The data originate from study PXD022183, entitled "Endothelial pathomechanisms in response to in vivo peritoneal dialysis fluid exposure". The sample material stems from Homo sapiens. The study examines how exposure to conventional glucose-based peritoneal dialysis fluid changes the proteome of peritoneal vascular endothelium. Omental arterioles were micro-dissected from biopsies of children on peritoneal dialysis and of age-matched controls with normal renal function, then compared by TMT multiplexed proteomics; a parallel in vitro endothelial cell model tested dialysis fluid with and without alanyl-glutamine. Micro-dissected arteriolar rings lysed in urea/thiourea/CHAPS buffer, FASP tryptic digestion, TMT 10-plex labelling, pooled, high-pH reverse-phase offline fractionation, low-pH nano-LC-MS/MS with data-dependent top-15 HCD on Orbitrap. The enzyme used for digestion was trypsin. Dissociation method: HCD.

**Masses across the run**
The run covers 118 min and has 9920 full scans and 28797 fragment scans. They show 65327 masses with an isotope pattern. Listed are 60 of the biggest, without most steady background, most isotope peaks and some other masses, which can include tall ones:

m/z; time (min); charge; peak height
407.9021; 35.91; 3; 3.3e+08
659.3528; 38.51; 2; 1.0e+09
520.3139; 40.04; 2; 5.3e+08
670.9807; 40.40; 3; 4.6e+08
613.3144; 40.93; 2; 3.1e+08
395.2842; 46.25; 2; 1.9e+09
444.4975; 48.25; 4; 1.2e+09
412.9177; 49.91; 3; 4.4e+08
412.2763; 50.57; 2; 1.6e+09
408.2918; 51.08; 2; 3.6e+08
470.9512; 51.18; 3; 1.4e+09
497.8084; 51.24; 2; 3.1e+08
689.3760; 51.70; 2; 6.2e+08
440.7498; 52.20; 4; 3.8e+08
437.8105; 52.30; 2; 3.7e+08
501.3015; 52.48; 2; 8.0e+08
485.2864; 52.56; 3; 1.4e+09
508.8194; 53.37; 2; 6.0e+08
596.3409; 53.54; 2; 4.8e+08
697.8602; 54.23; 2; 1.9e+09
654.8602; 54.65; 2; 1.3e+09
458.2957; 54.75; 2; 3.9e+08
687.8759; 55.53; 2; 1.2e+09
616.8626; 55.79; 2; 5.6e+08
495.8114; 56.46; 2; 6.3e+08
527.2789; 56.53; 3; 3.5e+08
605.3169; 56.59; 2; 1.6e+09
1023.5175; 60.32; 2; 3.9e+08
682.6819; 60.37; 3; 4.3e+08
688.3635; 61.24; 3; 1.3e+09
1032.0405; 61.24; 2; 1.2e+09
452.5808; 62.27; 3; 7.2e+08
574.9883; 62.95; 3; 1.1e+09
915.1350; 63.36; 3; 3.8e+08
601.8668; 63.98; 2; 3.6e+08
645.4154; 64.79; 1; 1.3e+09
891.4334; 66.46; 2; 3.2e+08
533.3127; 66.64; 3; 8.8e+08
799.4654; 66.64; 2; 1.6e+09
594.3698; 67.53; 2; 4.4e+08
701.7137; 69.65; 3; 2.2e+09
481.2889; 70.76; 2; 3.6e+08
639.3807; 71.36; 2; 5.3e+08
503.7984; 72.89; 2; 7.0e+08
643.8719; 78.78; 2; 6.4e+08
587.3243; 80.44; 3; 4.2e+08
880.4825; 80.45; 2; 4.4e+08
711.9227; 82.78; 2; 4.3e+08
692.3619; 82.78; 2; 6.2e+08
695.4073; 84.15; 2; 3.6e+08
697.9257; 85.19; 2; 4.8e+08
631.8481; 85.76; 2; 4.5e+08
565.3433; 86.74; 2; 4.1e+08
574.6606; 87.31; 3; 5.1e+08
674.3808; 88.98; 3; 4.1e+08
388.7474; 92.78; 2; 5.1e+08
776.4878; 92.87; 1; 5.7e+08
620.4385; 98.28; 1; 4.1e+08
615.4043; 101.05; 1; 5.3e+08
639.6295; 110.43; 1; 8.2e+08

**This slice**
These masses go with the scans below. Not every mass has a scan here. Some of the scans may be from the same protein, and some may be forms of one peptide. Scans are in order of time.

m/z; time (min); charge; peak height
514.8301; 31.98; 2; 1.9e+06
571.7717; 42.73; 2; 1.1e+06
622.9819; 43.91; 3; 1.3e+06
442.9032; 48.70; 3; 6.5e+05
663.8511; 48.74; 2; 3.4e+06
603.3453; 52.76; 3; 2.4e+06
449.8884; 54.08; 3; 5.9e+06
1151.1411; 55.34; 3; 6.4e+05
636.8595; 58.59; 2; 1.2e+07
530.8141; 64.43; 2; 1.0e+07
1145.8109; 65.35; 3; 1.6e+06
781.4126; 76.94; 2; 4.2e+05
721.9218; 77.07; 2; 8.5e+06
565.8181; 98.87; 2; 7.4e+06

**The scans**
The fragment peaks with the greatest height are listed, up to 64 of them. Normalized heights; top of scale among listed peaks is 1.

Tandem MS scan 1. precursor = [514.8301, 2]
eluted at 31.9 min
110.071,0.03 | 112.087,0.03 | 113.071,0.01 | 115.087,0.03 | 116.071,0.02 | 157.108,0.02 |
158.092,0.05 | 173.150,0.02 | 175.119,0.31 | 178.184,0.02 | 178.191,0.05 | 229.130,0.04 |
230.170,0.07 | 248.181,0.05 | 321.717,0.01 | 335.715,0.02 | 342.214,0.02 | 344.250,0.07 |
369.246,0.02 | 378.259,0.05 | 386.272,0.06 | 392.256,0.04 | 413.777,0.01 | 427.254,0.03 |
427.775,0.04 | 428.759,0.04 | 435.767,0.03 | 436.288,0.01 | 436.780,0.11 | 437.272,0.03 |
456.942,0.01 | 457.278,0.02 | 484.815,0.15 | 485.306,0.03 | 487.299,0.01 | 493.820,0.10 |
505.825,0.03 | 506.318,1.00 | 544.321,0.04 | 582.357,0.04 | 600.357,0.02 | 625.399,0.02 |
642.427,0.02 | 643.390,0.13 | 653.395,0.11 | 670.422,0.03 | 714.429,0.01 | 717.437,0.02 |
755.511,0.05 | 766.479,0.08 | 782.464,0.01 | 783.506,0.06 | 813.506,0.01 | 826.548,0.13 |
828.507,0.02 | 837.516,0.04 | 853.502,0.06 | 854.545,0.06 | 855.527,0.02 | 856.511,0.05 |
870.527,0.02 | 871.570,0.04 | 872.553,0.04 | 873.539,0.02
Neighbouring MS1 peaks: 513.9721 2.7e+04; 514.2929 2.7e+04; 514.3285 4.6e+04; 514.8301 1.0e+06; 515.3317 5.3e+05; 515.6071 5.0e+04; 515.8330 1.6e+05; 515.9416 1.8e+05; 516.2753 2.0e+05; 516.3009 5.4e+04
Peak identities: 175.119 -> y1+ | 487.299 -> y5+ | 544.321 -> y6+ | 643.390 -> y7+ | 386.272 -> b1+ | 670.422 -> b5+ | 335.715 -> b5++ | 783.506 -> b6+ | 392.256 -> b6++ | 854.545 -> b7+ | 427.775 -> b7++ | 157.108 -> y1-H2O+ | 158.092 -> y1-NH3+ | 229.130 -> y2-NH3+ | 342.214 -> y3-NH3+ | 582.357 -> b4-NH3+ | 653.395 -> b5-NH3+ | 766.479 -> b6-NH3+ | 837.516 -> b7-NH3+ | 642.427 -> a5+ | 755.511 -> a6+ | 826.548 -> a7+ | 505.825 -> p-H2O++ | 506.318 -> p-NH3++ | 112.087 -> immonium R-NH3 | 230.170 -> tag ion
Match: (tmt)-RVGGALAR
Certainty: 98%

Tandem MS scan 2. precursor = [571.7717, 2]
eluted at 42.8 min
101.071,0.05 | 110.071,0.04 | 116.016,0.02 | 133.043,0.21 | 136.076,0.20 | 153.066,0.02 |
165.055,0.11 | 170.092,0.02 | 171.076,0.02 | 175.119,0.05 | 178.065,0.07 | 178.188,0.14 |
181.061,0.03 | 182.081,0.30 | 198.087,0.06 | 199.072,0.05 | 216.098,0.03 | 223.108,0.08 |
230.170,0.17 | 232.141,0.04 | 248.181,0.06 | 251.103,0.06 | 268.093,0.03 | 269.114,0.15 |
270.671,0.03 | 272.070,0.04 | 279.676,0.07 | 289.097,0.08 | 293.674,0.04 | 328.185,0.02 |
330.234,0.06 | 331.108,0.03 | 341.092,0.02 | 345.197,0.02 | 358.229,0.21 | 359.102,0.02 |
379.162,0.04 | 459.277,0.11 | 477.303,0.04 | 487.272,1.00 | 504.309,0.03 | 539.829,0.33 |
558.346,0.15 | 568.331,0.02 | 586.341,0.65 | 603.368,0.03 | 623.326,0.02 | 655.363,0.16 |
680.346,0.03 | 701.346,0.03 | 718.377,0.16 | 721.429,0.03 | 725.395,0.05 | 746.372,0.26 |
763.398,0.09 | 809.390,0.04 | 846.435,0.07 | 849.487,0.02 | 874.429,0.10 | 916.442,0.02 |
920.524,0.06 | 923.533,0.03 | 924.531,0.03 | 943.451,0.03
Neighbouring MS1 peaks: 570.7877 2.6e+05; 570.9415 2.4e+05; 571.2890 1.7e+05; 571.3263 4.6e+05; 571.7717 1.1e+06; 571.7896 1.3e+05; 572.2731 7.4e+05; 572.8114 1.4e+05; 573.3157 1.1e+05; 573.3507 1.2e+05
Peak identities: 182.081 -> y1+ | 269.114 -> y2+ | 358.229 -> b1+ | 487.272 -> b2+ | 586.341 -> b3+ | 746.372 -> b4+ | 874.429 -> b5+ | 251.103 -> y2-H2O+ | 379.162 -> y3-H2O+ | 568.331 -> b3-H2O+ | 943.451 -> b6-H2O+ | 330.234 -> a1+ | 459.277 -> a2+ | 558.346 -> a3+ | 718.377 -> a4+ | 846.435 -> a5+ | 198.087 -> QS-H2O internal | 216.098 -> QS internal | 289.097 -> C(cam)Q internal | 101.071 -> immonium Q | 133.043 -> immonium C(cam) | 136.076 -> immonium Y | 230.170 -> tag ion
Match: (tmt)-QEVC(cam)QSY
Certainty: 99%

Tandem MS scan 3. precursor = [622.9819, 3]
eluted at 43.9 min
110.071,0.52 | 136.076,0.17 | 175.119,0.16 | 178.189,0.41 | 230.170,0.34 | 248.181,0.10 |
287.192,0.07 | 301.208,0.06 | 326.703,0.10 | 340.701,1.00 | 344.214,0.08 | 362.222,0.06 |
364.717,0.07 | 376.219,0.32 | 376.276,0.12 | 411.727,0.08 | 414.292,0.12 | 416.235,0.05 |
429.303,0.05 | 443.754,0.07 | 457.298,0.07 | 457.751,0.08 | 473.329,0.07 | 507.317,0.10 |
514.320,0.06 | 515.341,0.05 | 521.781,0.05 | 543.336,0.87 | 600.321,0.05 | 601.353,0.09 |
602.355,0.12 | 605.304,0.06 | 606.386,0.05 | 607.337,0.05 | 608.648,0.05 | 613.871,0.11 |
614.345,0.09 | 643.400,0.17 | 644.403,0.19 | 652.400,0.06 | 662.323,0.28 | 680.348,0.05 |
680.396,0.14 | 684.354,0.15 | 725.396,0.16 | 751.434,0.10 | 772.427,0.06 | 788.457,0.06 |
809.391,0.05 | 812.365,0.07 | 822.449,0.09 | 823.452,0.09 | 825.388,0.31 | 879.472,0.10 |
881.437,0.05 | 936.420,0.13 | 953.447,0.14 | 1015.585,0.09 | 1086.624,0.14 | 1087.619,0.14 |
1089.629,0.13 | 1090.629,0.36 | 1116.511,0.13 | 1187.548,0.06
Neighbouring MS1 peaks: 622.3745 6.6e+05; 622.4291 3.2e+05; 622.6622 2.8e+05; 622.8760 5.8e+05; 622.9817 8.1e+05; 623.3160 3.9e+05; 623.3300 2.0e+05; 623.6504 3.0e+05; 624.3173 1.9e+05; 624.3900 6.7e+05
Peak identities: 175.119 -> y1+ | 605.304 -> y6+ | 662.323 -> y7+ | 825.388 -> y8+ | 953.447 -> y9+ | 1116.511 -> y10+ | 1187.548 -> y11+ | 301.208 -> b1+ | 414.292 -> b2+ | 543.336 -> b3+ | 680.396 -> b4+ | 340.701 -> b4++ | 751.434 -> b5+ | 376.219 -> b5++ | 457.751 -> b6++ | 521.781 -> b7++ | 936.420 -> y9-NH3+ | 515.341 -> a3+ | 652.400 -> a4+ | 110.071 -> immonium H | 136.076 -> immonium Y | 230.170 -> tag ion
Match: (tmt)-AIEHAYQYGGTANSR
Certainty: 99%

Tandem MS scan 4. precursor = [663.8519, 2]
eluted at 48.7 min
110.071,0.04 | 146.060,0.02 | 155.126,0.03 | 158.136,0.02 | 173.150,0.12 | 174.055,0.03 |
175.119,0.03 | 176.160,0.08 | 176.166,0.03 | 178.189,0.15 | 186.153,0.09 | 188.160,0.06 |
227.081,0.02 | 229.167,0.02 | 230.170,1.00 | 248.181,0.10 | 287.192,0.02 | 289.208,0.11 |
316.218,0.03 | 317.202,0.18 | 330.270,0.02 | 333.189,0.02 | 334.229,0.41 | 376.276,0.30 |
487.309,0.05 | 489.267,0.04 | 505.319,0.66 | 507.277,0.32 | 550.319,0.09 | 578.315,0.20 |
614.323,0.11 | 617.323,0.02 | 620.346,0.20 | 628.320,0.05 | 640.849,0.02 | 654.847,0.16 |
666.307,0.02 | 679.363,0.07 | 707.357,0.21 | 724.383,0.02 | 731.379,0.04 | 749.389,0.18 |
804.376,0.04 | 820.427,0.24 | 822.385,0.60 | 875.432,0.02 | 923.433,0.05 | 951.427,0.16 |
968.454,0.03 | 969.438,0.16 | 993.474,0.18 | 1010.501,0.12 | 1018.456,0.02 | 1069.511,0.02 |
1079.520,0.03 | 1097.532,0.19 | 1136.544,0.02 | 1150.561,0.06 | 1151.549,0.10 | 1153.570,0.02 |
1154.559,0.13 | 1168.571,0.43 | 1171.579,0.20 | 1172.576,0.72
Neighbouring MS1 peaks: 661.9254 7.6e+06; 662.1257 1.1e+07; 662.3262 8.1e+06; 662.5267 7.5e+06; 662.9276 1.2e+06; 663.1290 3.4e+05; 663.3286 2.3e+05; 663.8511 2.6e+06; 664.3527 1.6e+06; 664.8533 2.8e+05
Peak identities: 376.276 -> y1+ | 505.319 -> y2+ | 620.346 -> y3+ | 749.389 -> y4+ | 820.427 -> y5+ | 1010.501 -> y6+ | 317.202 -> b1+ | 507.277 -> b2+ | 578.315 -> b3+ | 707.357 -> b4+ | 822.385 -> b5+ | 951.427 -> b6+ | 487.309 -> y2-H2O+ | 731.379 -> y4-H2O+ | 993.474 -> y6-NH3+ | 489.267 -> b2-H2O+ | 804.376 -> b5-H2O+ | 289.208 -> a1+ | 550.319 -> a3+ | 679.363 -> a4+ | 923.433 -> a6+ | 654.847 -> p-H2O++ | 230.170 -> tag ion
Match: (tmt)-SW(kyn)AEDEK(tmt)
Certainty: 90%

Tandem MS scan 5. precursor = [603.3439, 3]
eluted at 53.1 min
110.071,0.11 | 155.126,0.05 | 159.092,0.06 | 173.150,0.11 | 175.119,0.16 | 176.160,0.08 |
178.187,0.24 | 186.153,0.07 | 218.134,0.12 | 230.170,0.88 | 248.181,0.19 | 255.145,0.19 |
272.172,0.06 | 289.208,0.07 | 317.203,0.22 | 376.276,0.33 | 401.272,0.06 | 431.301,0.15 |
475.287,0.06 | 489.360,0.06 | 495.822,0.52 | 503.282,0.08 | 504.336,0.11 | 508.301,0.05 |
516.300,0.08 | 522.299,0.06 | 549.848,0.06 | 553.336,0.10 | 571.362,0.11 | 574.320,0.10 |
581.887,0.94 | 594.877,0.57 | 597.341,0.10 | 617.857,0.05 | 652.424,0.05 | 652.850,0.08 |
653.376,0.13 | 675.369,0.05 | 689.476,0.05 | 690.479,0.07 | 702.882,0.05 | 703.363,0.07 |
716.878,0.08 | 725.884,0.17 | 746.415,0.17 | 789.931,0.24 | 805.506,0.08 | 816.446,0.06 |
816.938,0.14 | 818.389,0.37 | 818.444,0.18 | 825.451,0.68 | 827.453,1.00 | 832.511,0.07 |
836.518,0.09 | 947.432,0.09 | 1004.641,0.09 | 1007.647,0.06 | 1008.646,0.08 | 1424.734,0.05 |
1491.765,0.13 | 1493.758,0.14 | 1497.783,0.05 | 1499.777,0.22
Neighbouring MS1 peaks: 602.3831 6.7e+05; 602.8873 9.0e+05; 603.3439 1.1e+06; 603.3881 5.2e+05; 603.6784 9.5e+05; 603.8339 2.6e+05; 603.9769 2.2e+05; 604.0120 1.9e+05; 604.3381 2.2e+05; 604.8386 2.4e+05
Peak identities: 376.276 -> y1+ | 504.336 -> y2+ | 431.301 -> y3++ | 495.822 -> y4++ | 553.336 -> y5++ | 617.857 -> y6++ | 653.376 -> y7++ | 746.415 -> y8++ | 317.203 -> b1+ | 503.282 -> b2+ | 574.320 -> b3+ | 703.363 -> b4+ | 818.389 -> b5+ | 947.432 -> b6+ | 652.850 -> b7++ | 716.878 -> b8++ | 289.208 -> a1+ | 475.287 -> a2+ | 675.369 -> a4+ | 597.341 -> p-H2O+++ | 159.092 -> immonium W | 230.170 -> tag ion
Match: (tmt)-SWAEDEK(tmt)QK(tmt)
Certainty: 99%

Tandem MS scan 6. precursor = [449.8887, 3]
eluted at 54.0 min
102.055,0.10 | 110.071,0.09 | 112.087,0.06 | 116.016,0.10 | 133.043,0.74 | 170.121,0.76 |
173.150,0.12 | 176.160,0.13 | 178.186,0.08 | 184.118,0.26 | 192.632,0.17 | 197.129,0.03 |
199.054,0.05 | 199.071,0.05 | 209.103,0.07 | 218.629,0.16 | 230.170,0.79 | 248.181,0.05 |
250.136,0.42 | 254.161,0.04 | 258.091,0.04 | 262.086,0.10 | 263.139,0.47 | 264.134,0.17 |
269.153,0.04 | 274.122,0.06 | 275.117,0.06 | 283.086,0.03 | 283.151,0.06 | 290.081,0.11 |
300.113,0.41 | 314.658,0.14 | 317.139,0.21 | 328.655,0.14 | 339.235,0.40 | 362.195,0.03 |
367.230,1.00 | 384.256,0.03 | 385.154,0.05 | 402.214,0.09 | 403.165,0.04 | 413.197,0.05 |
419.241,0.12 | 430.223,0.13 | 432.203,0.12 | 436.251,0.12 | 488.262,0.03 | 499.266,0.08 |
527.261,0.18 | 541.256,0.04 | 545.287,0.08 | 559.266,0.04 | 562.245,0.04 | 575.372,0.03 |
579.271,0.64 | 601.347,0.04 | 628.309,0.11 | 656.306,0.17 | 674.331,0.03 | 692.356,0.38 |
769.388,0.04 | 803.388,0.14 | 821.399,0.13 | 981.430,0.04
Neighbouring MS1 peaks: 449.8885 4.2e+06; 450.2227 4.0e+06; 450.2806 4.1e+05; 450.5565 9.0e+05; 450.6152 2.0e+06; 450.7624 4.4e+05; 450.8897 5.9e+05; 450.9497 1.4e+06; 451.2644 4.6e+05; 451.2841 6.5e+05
Peak identities: 263.139 -> y2+ | 419.241 -> y3+ | 579.271 -> y4+ | 692.356 -> y5+ | 821.399 -> y6+ | 981.430 -> y7+ | 367.230 -> b1+ | 184.118 -> b1++ | 527.261 -> b2+ | 264.134 -> b2++ | 656.306 -> b3+ | 328.655 -> b3++ | 769.388 -> b4+ | 402.214 -> y3-NH3+ | 562.245 -> y4-NH3+ | 803.388 -> y6-H2O+ | 339.235 -> a1+ | 499.266 -> a2+ | 628.309 -> a3+ | 674.331 -> p++ | 254.161 -> RP internal | 262.086 -> C(cam)E-CO internal | 274.122 -> LC(cam) internal | 290.081 -> C(cam)E internal | 317.139 -> C(cam)R internal | 385.154 -> C(cam)EL-H2O internal | 403.165 -> C(cam)EL internal | 430.223 -> LC(cam)R internal | 559.266 -> ELC(cam)R internal | 102.055 -> immonium E | 110.071 -> immonium H | 112.087 -> immonium R-NH3 | 133.043 -> immonium C(cam) | 230.170 -> tag ion
Match: (tmt)-HC(cam)ELC(cam)RPF
Certainty: 99%

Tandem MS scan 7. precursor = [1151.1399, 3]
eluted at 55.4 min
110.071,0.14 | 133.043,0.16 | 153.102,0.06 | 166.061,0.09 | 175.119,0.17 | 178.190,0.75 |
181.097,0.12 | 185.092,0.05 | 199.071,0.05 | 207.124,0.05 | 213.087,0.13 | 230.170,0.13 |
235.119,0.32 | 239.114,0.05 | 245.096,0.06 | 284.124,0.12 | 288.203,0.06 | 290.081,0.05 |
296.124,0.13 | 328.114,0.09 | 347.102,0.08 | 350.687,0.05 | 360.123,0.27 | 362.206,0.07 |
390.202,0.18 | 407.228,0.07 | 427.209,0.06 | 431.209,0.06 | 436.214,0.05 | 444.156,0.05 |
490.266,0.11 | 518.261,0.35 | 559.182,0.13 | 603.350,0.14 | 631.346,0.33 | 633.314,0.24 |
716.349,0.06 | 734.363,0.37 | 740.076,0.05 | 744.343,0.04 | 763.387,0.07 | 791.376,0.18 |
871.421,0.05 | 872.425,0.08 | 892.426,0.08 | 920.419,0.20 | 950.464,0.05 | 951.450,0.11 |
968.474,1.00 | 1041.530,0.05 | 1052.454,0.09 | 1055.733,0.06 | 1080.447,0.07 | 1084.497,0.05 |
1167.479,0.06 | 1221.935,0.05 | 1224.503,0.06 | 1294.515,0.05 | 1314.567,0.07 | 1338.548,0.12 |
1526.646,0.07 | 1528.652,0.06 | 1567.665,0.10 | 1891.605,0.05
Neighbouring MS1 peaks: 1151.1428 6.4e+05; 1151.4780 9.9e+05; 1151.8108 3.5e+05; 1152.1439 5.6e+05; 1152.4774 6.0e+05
Peak identities: 175.119 -> y1+ | 288.203 -> y2+ | 633.314 -> y5+ | 734.363 -> y6+ | 871.421 -> y7+ | 436.214 -> y7++ | 968.474 -> y8+ | 1314.567 -> y11+ | 1526.646 -> y13+ | 390.202 -> b1+ | 518.261 -> b2+ | 631.346 -> b3+ | 791.376 -> b4+ | 920.419 -> b5+ | 1080.447 -> b6+ | 1167.479 -> b7+ | 1224.503 -> b8+ | 1338.548 -> b9+ | 431.209 -> y3-NH3+ | 716.349 -> y6-H2O+ | 427.209 -> y7-H2O++ | 950.464 -> y8-H2O+ | 951.450 -> y8-NH3+ | 362.206 -> a1+ | 490.266 -> a2+ | 603.350 -> a3+ | 892.426 -> a5+ | 1052.454 -> a6+ | 185.092 -> DP-CO internal | 207.124 -> PH-CO internal | 213.087 -> DP internal | 235.119 -> PH internal | 239.114 -> HT internal | 245.096 -> PM(ox) internal | 284.124 -> PDA internal | 290.081 -> C(cam)E internal | 328.114 -> DPD internal | 347.102 -> DAC(cam) internal | 360.123 -> DPM(ox) internal | 444.156 -> PDAC(cam) internal | 559.182 -> PDAC(cam)D internal | 110.071 -> immonium H | 133.043 -> immonium C(cam) | 230.170 -> tag ion
Match: (tmt)-C(cam)QLC(cam)EC(cam)SGNIDPM(ox)DPDAC(cam)DPHTGQC(cam)LR
Certainty: 99%

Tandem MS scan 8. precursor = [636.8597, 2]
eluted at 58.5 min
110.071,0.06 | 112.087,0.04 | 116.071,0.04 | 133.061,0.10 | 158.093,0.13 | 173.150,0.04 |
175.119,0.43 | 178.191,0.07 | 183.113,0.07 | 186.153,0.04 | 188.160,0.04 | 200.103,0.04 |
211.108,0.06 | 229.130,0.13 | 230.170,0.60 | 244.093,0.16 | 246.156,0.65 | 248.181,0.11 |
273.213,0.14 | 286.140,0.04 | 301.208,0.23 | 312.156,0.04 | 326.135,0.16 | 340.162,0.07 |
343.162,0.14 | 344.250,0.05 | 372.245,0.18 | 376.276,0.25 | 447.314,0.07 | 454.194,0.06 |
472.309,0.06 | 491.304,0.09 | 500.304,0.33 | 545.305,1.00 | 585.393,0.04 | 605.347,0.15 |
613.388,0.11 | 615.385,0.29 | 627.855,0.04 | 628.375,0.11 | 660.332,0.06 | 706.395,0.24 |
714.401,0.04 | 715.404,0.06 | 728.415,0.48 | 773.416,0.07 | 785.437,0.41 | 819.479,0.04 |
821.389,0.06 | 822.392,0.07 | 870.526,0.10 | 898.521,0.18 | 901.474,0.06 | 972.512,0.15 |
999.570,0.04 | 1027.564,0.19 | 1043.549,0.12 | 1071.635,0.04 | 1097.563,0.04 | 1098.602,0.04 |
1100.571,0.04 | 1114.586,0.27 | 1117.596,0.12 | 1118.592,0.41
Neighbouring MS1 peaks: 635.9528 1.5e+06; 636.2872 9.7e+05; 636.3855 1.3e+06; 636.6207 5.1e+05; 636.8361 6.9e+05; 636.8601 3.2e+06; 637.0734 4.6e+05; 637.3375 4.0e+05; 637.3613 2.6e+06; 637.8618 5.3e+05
Peak identities: 175.119 -> y1+ | 246.156 -> y2+ | 545.305 -> y5+ | 660.332 -> y6+ | 773.416 -> y7+ | 901.474 -> y8+ | 972.512 -> y9+ | 301.208 -> b1+ | 372.245 -> b2+ | 500.304 -> b3+ | 613.388 -> b4+ | 728.415 -> b5+ | 785.437 -> b6+ | 898.521 -> b7+ | 1027.564 -> b8+ | 1098.602 -> b9+ | 158.093 -> y1-NH3+ | 229.130 -> y2-NH3+ | 273.213 -> a1+ | 344.250 -> a2+ | 472.309 -> a3+ | 585.393 -> a4+ | 870.526 -> a7+ | 999.570 -> a8+ | 627.855 -> p-H2O++ | 200.103 -> AQ internal | 286.140 -> LDG internal | 112.087 -> immonium R-NH3 | 230.170 -> tag ion
Match: (tmt)-AAQLDGLEAR
Certainty: 99%

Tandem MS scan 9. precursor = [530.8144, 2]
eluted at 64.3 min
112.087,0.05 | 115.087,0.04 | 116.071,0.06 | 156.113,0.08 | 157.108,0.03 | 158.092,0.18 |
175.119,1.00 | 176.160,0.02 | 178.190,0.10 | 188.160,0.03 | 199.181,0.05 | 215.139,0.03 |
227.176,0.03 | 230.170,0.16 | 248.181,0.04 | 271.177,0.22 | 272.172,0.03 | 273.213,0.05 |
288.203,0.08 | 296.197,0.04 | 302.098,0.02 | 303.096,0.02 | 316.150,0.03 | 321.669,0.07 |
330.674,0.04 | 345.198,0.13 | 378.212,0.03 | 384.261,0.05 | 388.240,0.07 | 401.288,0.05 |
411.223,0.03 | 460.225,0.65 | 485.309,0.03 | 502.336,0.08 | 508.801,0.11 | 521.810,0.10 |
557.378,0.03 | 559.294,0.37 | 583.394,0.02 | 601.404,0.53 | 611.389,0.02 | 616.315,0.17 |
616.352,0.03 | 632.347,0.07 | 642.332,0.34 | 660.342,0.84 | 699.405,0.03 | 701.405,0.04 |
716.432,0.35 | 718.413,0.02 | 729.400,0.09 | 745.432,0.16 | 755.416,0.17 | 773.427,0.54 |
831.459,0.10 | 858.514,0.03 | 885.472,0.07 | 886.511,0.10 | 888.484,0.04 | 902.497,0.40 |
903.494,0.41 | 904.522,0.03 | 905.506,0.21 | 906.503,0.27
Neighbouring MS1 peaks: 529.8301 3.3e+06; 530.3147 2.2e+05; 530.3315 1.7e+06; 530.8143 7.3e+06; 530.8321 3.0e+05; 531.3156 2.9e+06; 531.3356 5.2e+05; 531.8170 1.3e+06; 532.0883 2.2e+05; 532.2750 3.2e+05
Peak identities: 175.119 -> y1+ | 288.203 -> y2+ | 401.288 -> y3+ | 502.336 -> y4+ | 601.404 -> y5+ | 716.432 -> y6+ | 345.198 -> b1+ | 460.225 -> b2+ | 559.294 -> b3+ | 660.342 -> b4+ | 773.427 -> b5+ | 886.511 -> b6+ | 157.108 -> y1-H2O+ | 158.092 -> y1-NH3+ | 271.177 -> y2-NH3+ | 384.261 -> y3-NH3+ | 485.309 -> y4-NH3+ | 583.394 -> y5-H2O+ | 699.405 -> y6-NH3+ | 642.332 -> b4-H2O+ | 755.416 -> b5-H2O+ | 632.347 -> a4+ | 745.432 -> a5+ | 858.514 -> a6+ | 521.810 -> p-H2O++ | 199.181 -> LL-CO internal | 215.139 -> TL internal | 227.176 -> LL internal | 316.150 -> DVT internal | 112.087 -> immonium R-NH3 | 230.170 -> tag ion
Match: (tmt)-DDVTLLR
Certainty: 99%

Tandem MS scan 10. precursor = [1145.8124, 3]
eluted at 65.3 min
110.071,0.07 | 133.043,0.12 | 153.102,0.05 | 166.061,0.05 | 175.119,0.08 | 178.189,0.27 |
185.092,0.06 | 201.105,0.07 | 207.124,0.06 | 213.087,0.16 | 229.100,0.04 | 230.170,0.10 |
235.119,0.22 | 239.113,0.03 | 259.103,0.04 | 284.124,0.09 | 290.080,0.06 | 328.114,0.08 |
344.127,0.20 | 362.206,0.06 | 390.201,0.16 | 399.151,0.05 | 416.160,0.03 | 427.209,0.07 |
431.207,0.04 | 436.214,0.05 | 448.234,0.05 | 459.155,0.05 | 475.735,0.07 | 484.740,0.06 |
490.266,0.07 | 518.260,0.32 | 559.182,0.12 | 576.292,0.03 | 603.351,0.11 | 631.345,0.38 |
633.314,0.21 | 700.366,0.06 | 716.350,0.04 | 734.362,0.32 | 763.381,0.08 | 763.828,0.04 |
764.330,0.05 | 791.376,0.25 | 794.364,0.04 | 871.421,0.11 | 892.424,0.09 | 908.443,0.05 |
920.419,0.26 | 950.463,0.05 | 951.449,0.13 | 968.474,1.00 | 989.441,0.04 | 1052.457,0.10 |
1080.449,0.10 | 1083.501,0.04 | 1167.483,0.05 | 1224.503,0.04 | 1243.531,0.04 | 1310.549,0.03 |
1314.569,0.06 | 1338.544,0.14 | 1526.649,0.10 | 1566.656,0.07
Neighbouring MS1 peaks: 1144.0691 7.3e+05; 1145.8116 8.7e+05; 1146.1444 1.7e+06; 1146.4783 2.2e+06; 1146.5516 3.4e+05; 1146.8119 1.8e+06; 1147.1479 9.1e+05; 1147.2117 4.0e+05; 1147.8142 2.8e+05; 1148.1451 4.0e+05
Compared with scan 7, this peptide measures about 15.98 Da lighter. Recurring here: scan 7's y1+, y5+, y6+, y7+, y7++, y8+, y11+ and y13+.
Peak identities: 175.119 -> y1+ | 448.234 -> y3+ | 576.292 -> y4+ | 633.314 -> y5+ | 734.362 -> y6+ | 871.421 -> y7+ | 436.214 -> y7++ | 968.474 -> y8+ | 484.740 -> y8++ | 1083.501 -> y9+ | 1243.531 -> y10+ | 1314.569 -> y11+ | 1526.649 -> y13+ | 763.828 -> y13++ | 390.201 -> b1+ | 518.260 -> b2+ | 631.345 -> b3+ | 791.376 -> b4+ | 920.419 -> b5+ | 1080.449 -> b6+ | 1167.483 -> b7+ | 1224.503 -> b8+ | 1338.544 -> b9+ | 1566.656 -> b11+ | 431.207 -> y3-NH3+ | 716.350 -> y6-H2O+ | 427.209 -> y7-H2O++ | 950.463 -> y8-H2O+ | 951.449 -> y8-NH3+ | 475.735 -> y8-H2O++ | 362.206 -> a1+ | 490.266 -> a2+ | 603.351 -> a3+ | 763.381 -> a4+ | 892.424 -> a5+ | 1052.457 -> a6+ | 1310.549 -> a9+ | 185.092 -> DP-CO internal | 201.105 -> PM-CO internal | 207.124 -> PH-CO internal | 213.087 -> DP internal | 229.100 -> PM internal | 235.119 -> PH internal | 239.113 -> HT internal | 259.103 -> SGN internal | 284.124 -> PDA internal | 290.080 -> C(cam)E internal | 328.114 -> DPD internal | 344.127 -> DPM internal | 399.151 -> DPDA internal | 459.155 -> DPMD internal | 559.182 -> PDAC(cam)D internal | 110.071 -> immonium H | 133.043 -> immonium C(cam) | 230.170 -> tag ion | 764.330 -> y13++ iso1
Match: (tmt)-C(cam)QLC(cam)EC(cam)SGNIDPMDPDAC(cam)DPHTGQC(cam)LR
Certainty: 99%

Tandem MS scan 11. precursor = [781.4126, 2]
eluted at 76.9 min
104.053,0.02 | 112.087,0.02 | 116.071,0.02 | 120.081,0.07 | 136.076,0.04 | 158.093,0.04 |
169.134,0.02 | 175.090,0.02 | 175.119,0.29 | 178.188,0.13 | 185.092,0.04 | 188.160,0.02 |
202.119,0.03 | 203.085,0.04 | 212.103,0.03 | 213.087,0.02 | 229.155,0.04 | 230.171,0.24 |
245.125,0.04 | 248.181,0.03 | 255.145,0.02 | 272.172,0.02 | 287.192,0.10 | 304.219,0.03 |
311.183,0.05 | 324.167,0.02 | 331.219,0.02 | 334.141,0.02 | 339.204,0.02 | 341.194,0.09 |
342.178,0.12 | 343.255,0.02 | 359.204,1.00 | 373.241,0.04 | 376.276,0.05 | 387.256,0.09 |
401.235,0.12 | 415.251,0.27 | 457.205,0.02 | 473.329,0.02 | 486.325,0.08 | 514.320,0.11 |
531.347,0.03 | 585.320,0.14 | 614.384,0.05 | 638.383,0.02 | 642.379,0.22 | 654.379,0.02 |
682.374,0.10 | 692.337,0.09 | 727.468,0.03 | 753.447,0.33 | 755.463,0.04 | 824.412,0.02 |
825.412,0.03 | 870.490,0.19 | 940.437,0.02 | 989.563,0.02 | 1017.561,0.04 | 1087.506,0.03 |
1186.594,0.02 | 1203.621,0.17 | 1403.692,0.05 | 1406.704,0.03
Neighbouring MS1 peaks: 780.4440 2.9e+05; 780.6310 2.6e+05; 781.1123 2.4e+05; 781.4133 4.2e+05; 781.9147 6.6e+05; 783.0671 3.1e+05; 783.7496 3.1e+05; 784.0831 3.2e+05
Peak identities: 175.119 -> y1+ | 359.204 -> y3+ | 692.337 -> y6+ | 287.192 -> b1+ | 401.235 -> b2+ | 514.320 -> b3+ | 642.379 -> b4+ | 755.463 -> b5+ | 870.490 -> b6+ | 1017.561 -> b7+ | 1203.621 -> b9+ | 158.093 -> y1-NH3+ | 245.125 -> y2-NH3+ | 341.194 -> y3-H2O+ | 342.178 -> y3-NH3+ | 457.205 -> y4-NH3+ | 1186.594 -> b9-NH3+ | 373.241 -> a2+ | 486.325 -> a3+ | 614.384 -> a4+ | 727.468 -> a5+ | 989.563 -> a7+ | 185.092 -> PS internal | 213.087 -> DP internal | 334.141 -> DFA internal | 112.087 -> immonium R-NH3 | 120.081 -> immonium F | 230.171 -> tag ion
Match: (tmt)-GNLQIDFADPSR
Certainty: 99%

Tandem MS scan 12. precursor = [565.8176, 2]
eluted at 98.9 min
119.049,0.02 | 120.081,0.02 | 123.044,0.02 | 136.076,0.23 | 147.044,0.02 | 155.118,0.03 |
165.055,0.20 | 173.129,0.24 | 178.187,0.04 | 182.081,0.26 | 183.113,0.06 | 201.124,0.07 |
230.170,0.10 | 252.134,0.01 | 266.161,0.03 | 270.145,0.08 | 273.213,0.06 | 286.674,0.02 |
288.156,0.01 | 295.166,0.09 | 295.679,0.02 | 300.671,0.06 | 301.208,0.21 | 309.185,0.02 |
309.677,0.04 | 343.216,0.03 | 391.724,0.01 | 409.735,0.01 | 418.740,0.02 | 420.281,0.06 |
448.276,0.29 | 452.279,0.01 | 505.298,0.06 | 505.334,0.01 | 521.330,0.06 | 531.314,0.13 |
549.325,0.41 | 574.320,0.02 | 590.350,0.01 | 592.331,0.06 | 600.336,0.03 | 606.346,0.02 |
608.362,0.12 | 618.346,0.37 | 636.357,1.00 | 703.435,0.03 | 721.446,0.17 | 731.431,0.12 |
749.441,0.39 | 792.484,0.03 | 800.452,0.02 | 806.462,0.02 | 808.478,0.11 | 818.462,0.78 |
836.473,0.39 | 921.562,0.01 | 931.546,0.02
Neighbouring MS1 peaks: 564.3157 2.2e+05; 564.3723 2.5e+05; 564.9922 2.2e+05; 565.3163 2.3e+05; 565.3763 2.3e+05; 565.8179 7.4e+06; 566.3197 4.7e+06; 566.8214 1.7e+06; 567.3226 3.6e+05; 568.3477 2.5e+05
Peak identities: 182.081 -> y1+ | 295.166 -> y2+ | 301.208 -> b1+ | 448.276 -> b2+ | 549.325 -> b3+ | 636.357 -> b4+ | 749.441 -> b5+ | 836.473 -> b6+ | 531.314 -> b3-H2O+ | 618.346 -> b4-H2O+ | 731.431 -> b5-H2O+ | 818.462 -> b6-H2O+ | 931.546 -> b7-H2O+ | 273.213 -> a1+ | 420.281 -> a2+ | 521.330 -> a3+ | 608.362 -> a4+ | 721.446 -> a5+ | 808.478 -> a6+ | 173.129 -> SL-CO internal | 183.113 -> SL-H2O internal | 201.124 -> SL internal | 270.145 -> SLS-H2O internal | 288.156 -> SLS internal | 120.081 -> immonium F | 136.076 -> immonium Y | 230.170 -> tag ion
Match: (tmt)-AFTSLSLY
Certainty: 99%

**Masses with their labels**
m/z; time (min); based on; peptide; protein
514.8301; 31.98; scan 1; (tmt)-RVGGALAR; LAMA4
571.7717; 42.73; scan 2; (tmt)-QEVC(cam)QSY; ANXA6
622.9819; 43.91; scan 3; (tmt)-AIEHAYQYGGTANSR; LAMA4
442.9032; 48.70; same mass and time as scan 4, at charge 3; (tmt)-SW(kyn)AEDEK(tmt); LAMB2
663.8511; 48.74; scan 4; (tmt)-SW(kyn)AEDEK(tmt); LAMB2
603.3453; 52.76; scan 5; (tmt)-SWAEDEK(tmt)QK(tmt); LAMB2
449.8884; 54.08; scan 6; (tmt)-HC(cam)ELC(cam)RPF; LAMB2
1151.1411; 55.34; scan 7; (tmt)-C(cam)QLC(cam)EC(cam)SGNIDPM(ox)DPDAC(cam)DPHTGQC(cam)LR; LAMB2
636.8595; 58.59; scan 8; (tmt)-AAQLDGLEAR; LAMB2
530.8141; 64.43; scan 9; (tmt)-DDVTLLR; EEA1
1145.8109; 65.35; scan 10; (tmt)-C(cam)QLC(cam)EC(cam)SGNIDPMDPDAC(cam)DPHTGQC(cam)LR; LAMB2
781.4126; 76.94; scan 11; (tmt)-GNLQIDFADPSR; GNAI2
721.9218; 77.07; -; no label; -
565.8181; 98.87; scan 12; (tmt)-AFTSLSLY; LAMA4

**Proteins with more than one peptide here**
- Scans 1, 3 and 12: 3 peptides of Laminin subunit alpha-4 (LAMA4, Q16363). These scans cover residues 697-704, 857-864 and 1465-1479 of its 1823 residues.
- Scans 4, 5, 6, 7, 8 and 10: 5 peptides of Laminin subunit beta-2 (LAMB2, P55268). These scans cover residues 385-392, 983-1009, 1595-1603 and 1770-1779 of its 1798 residues.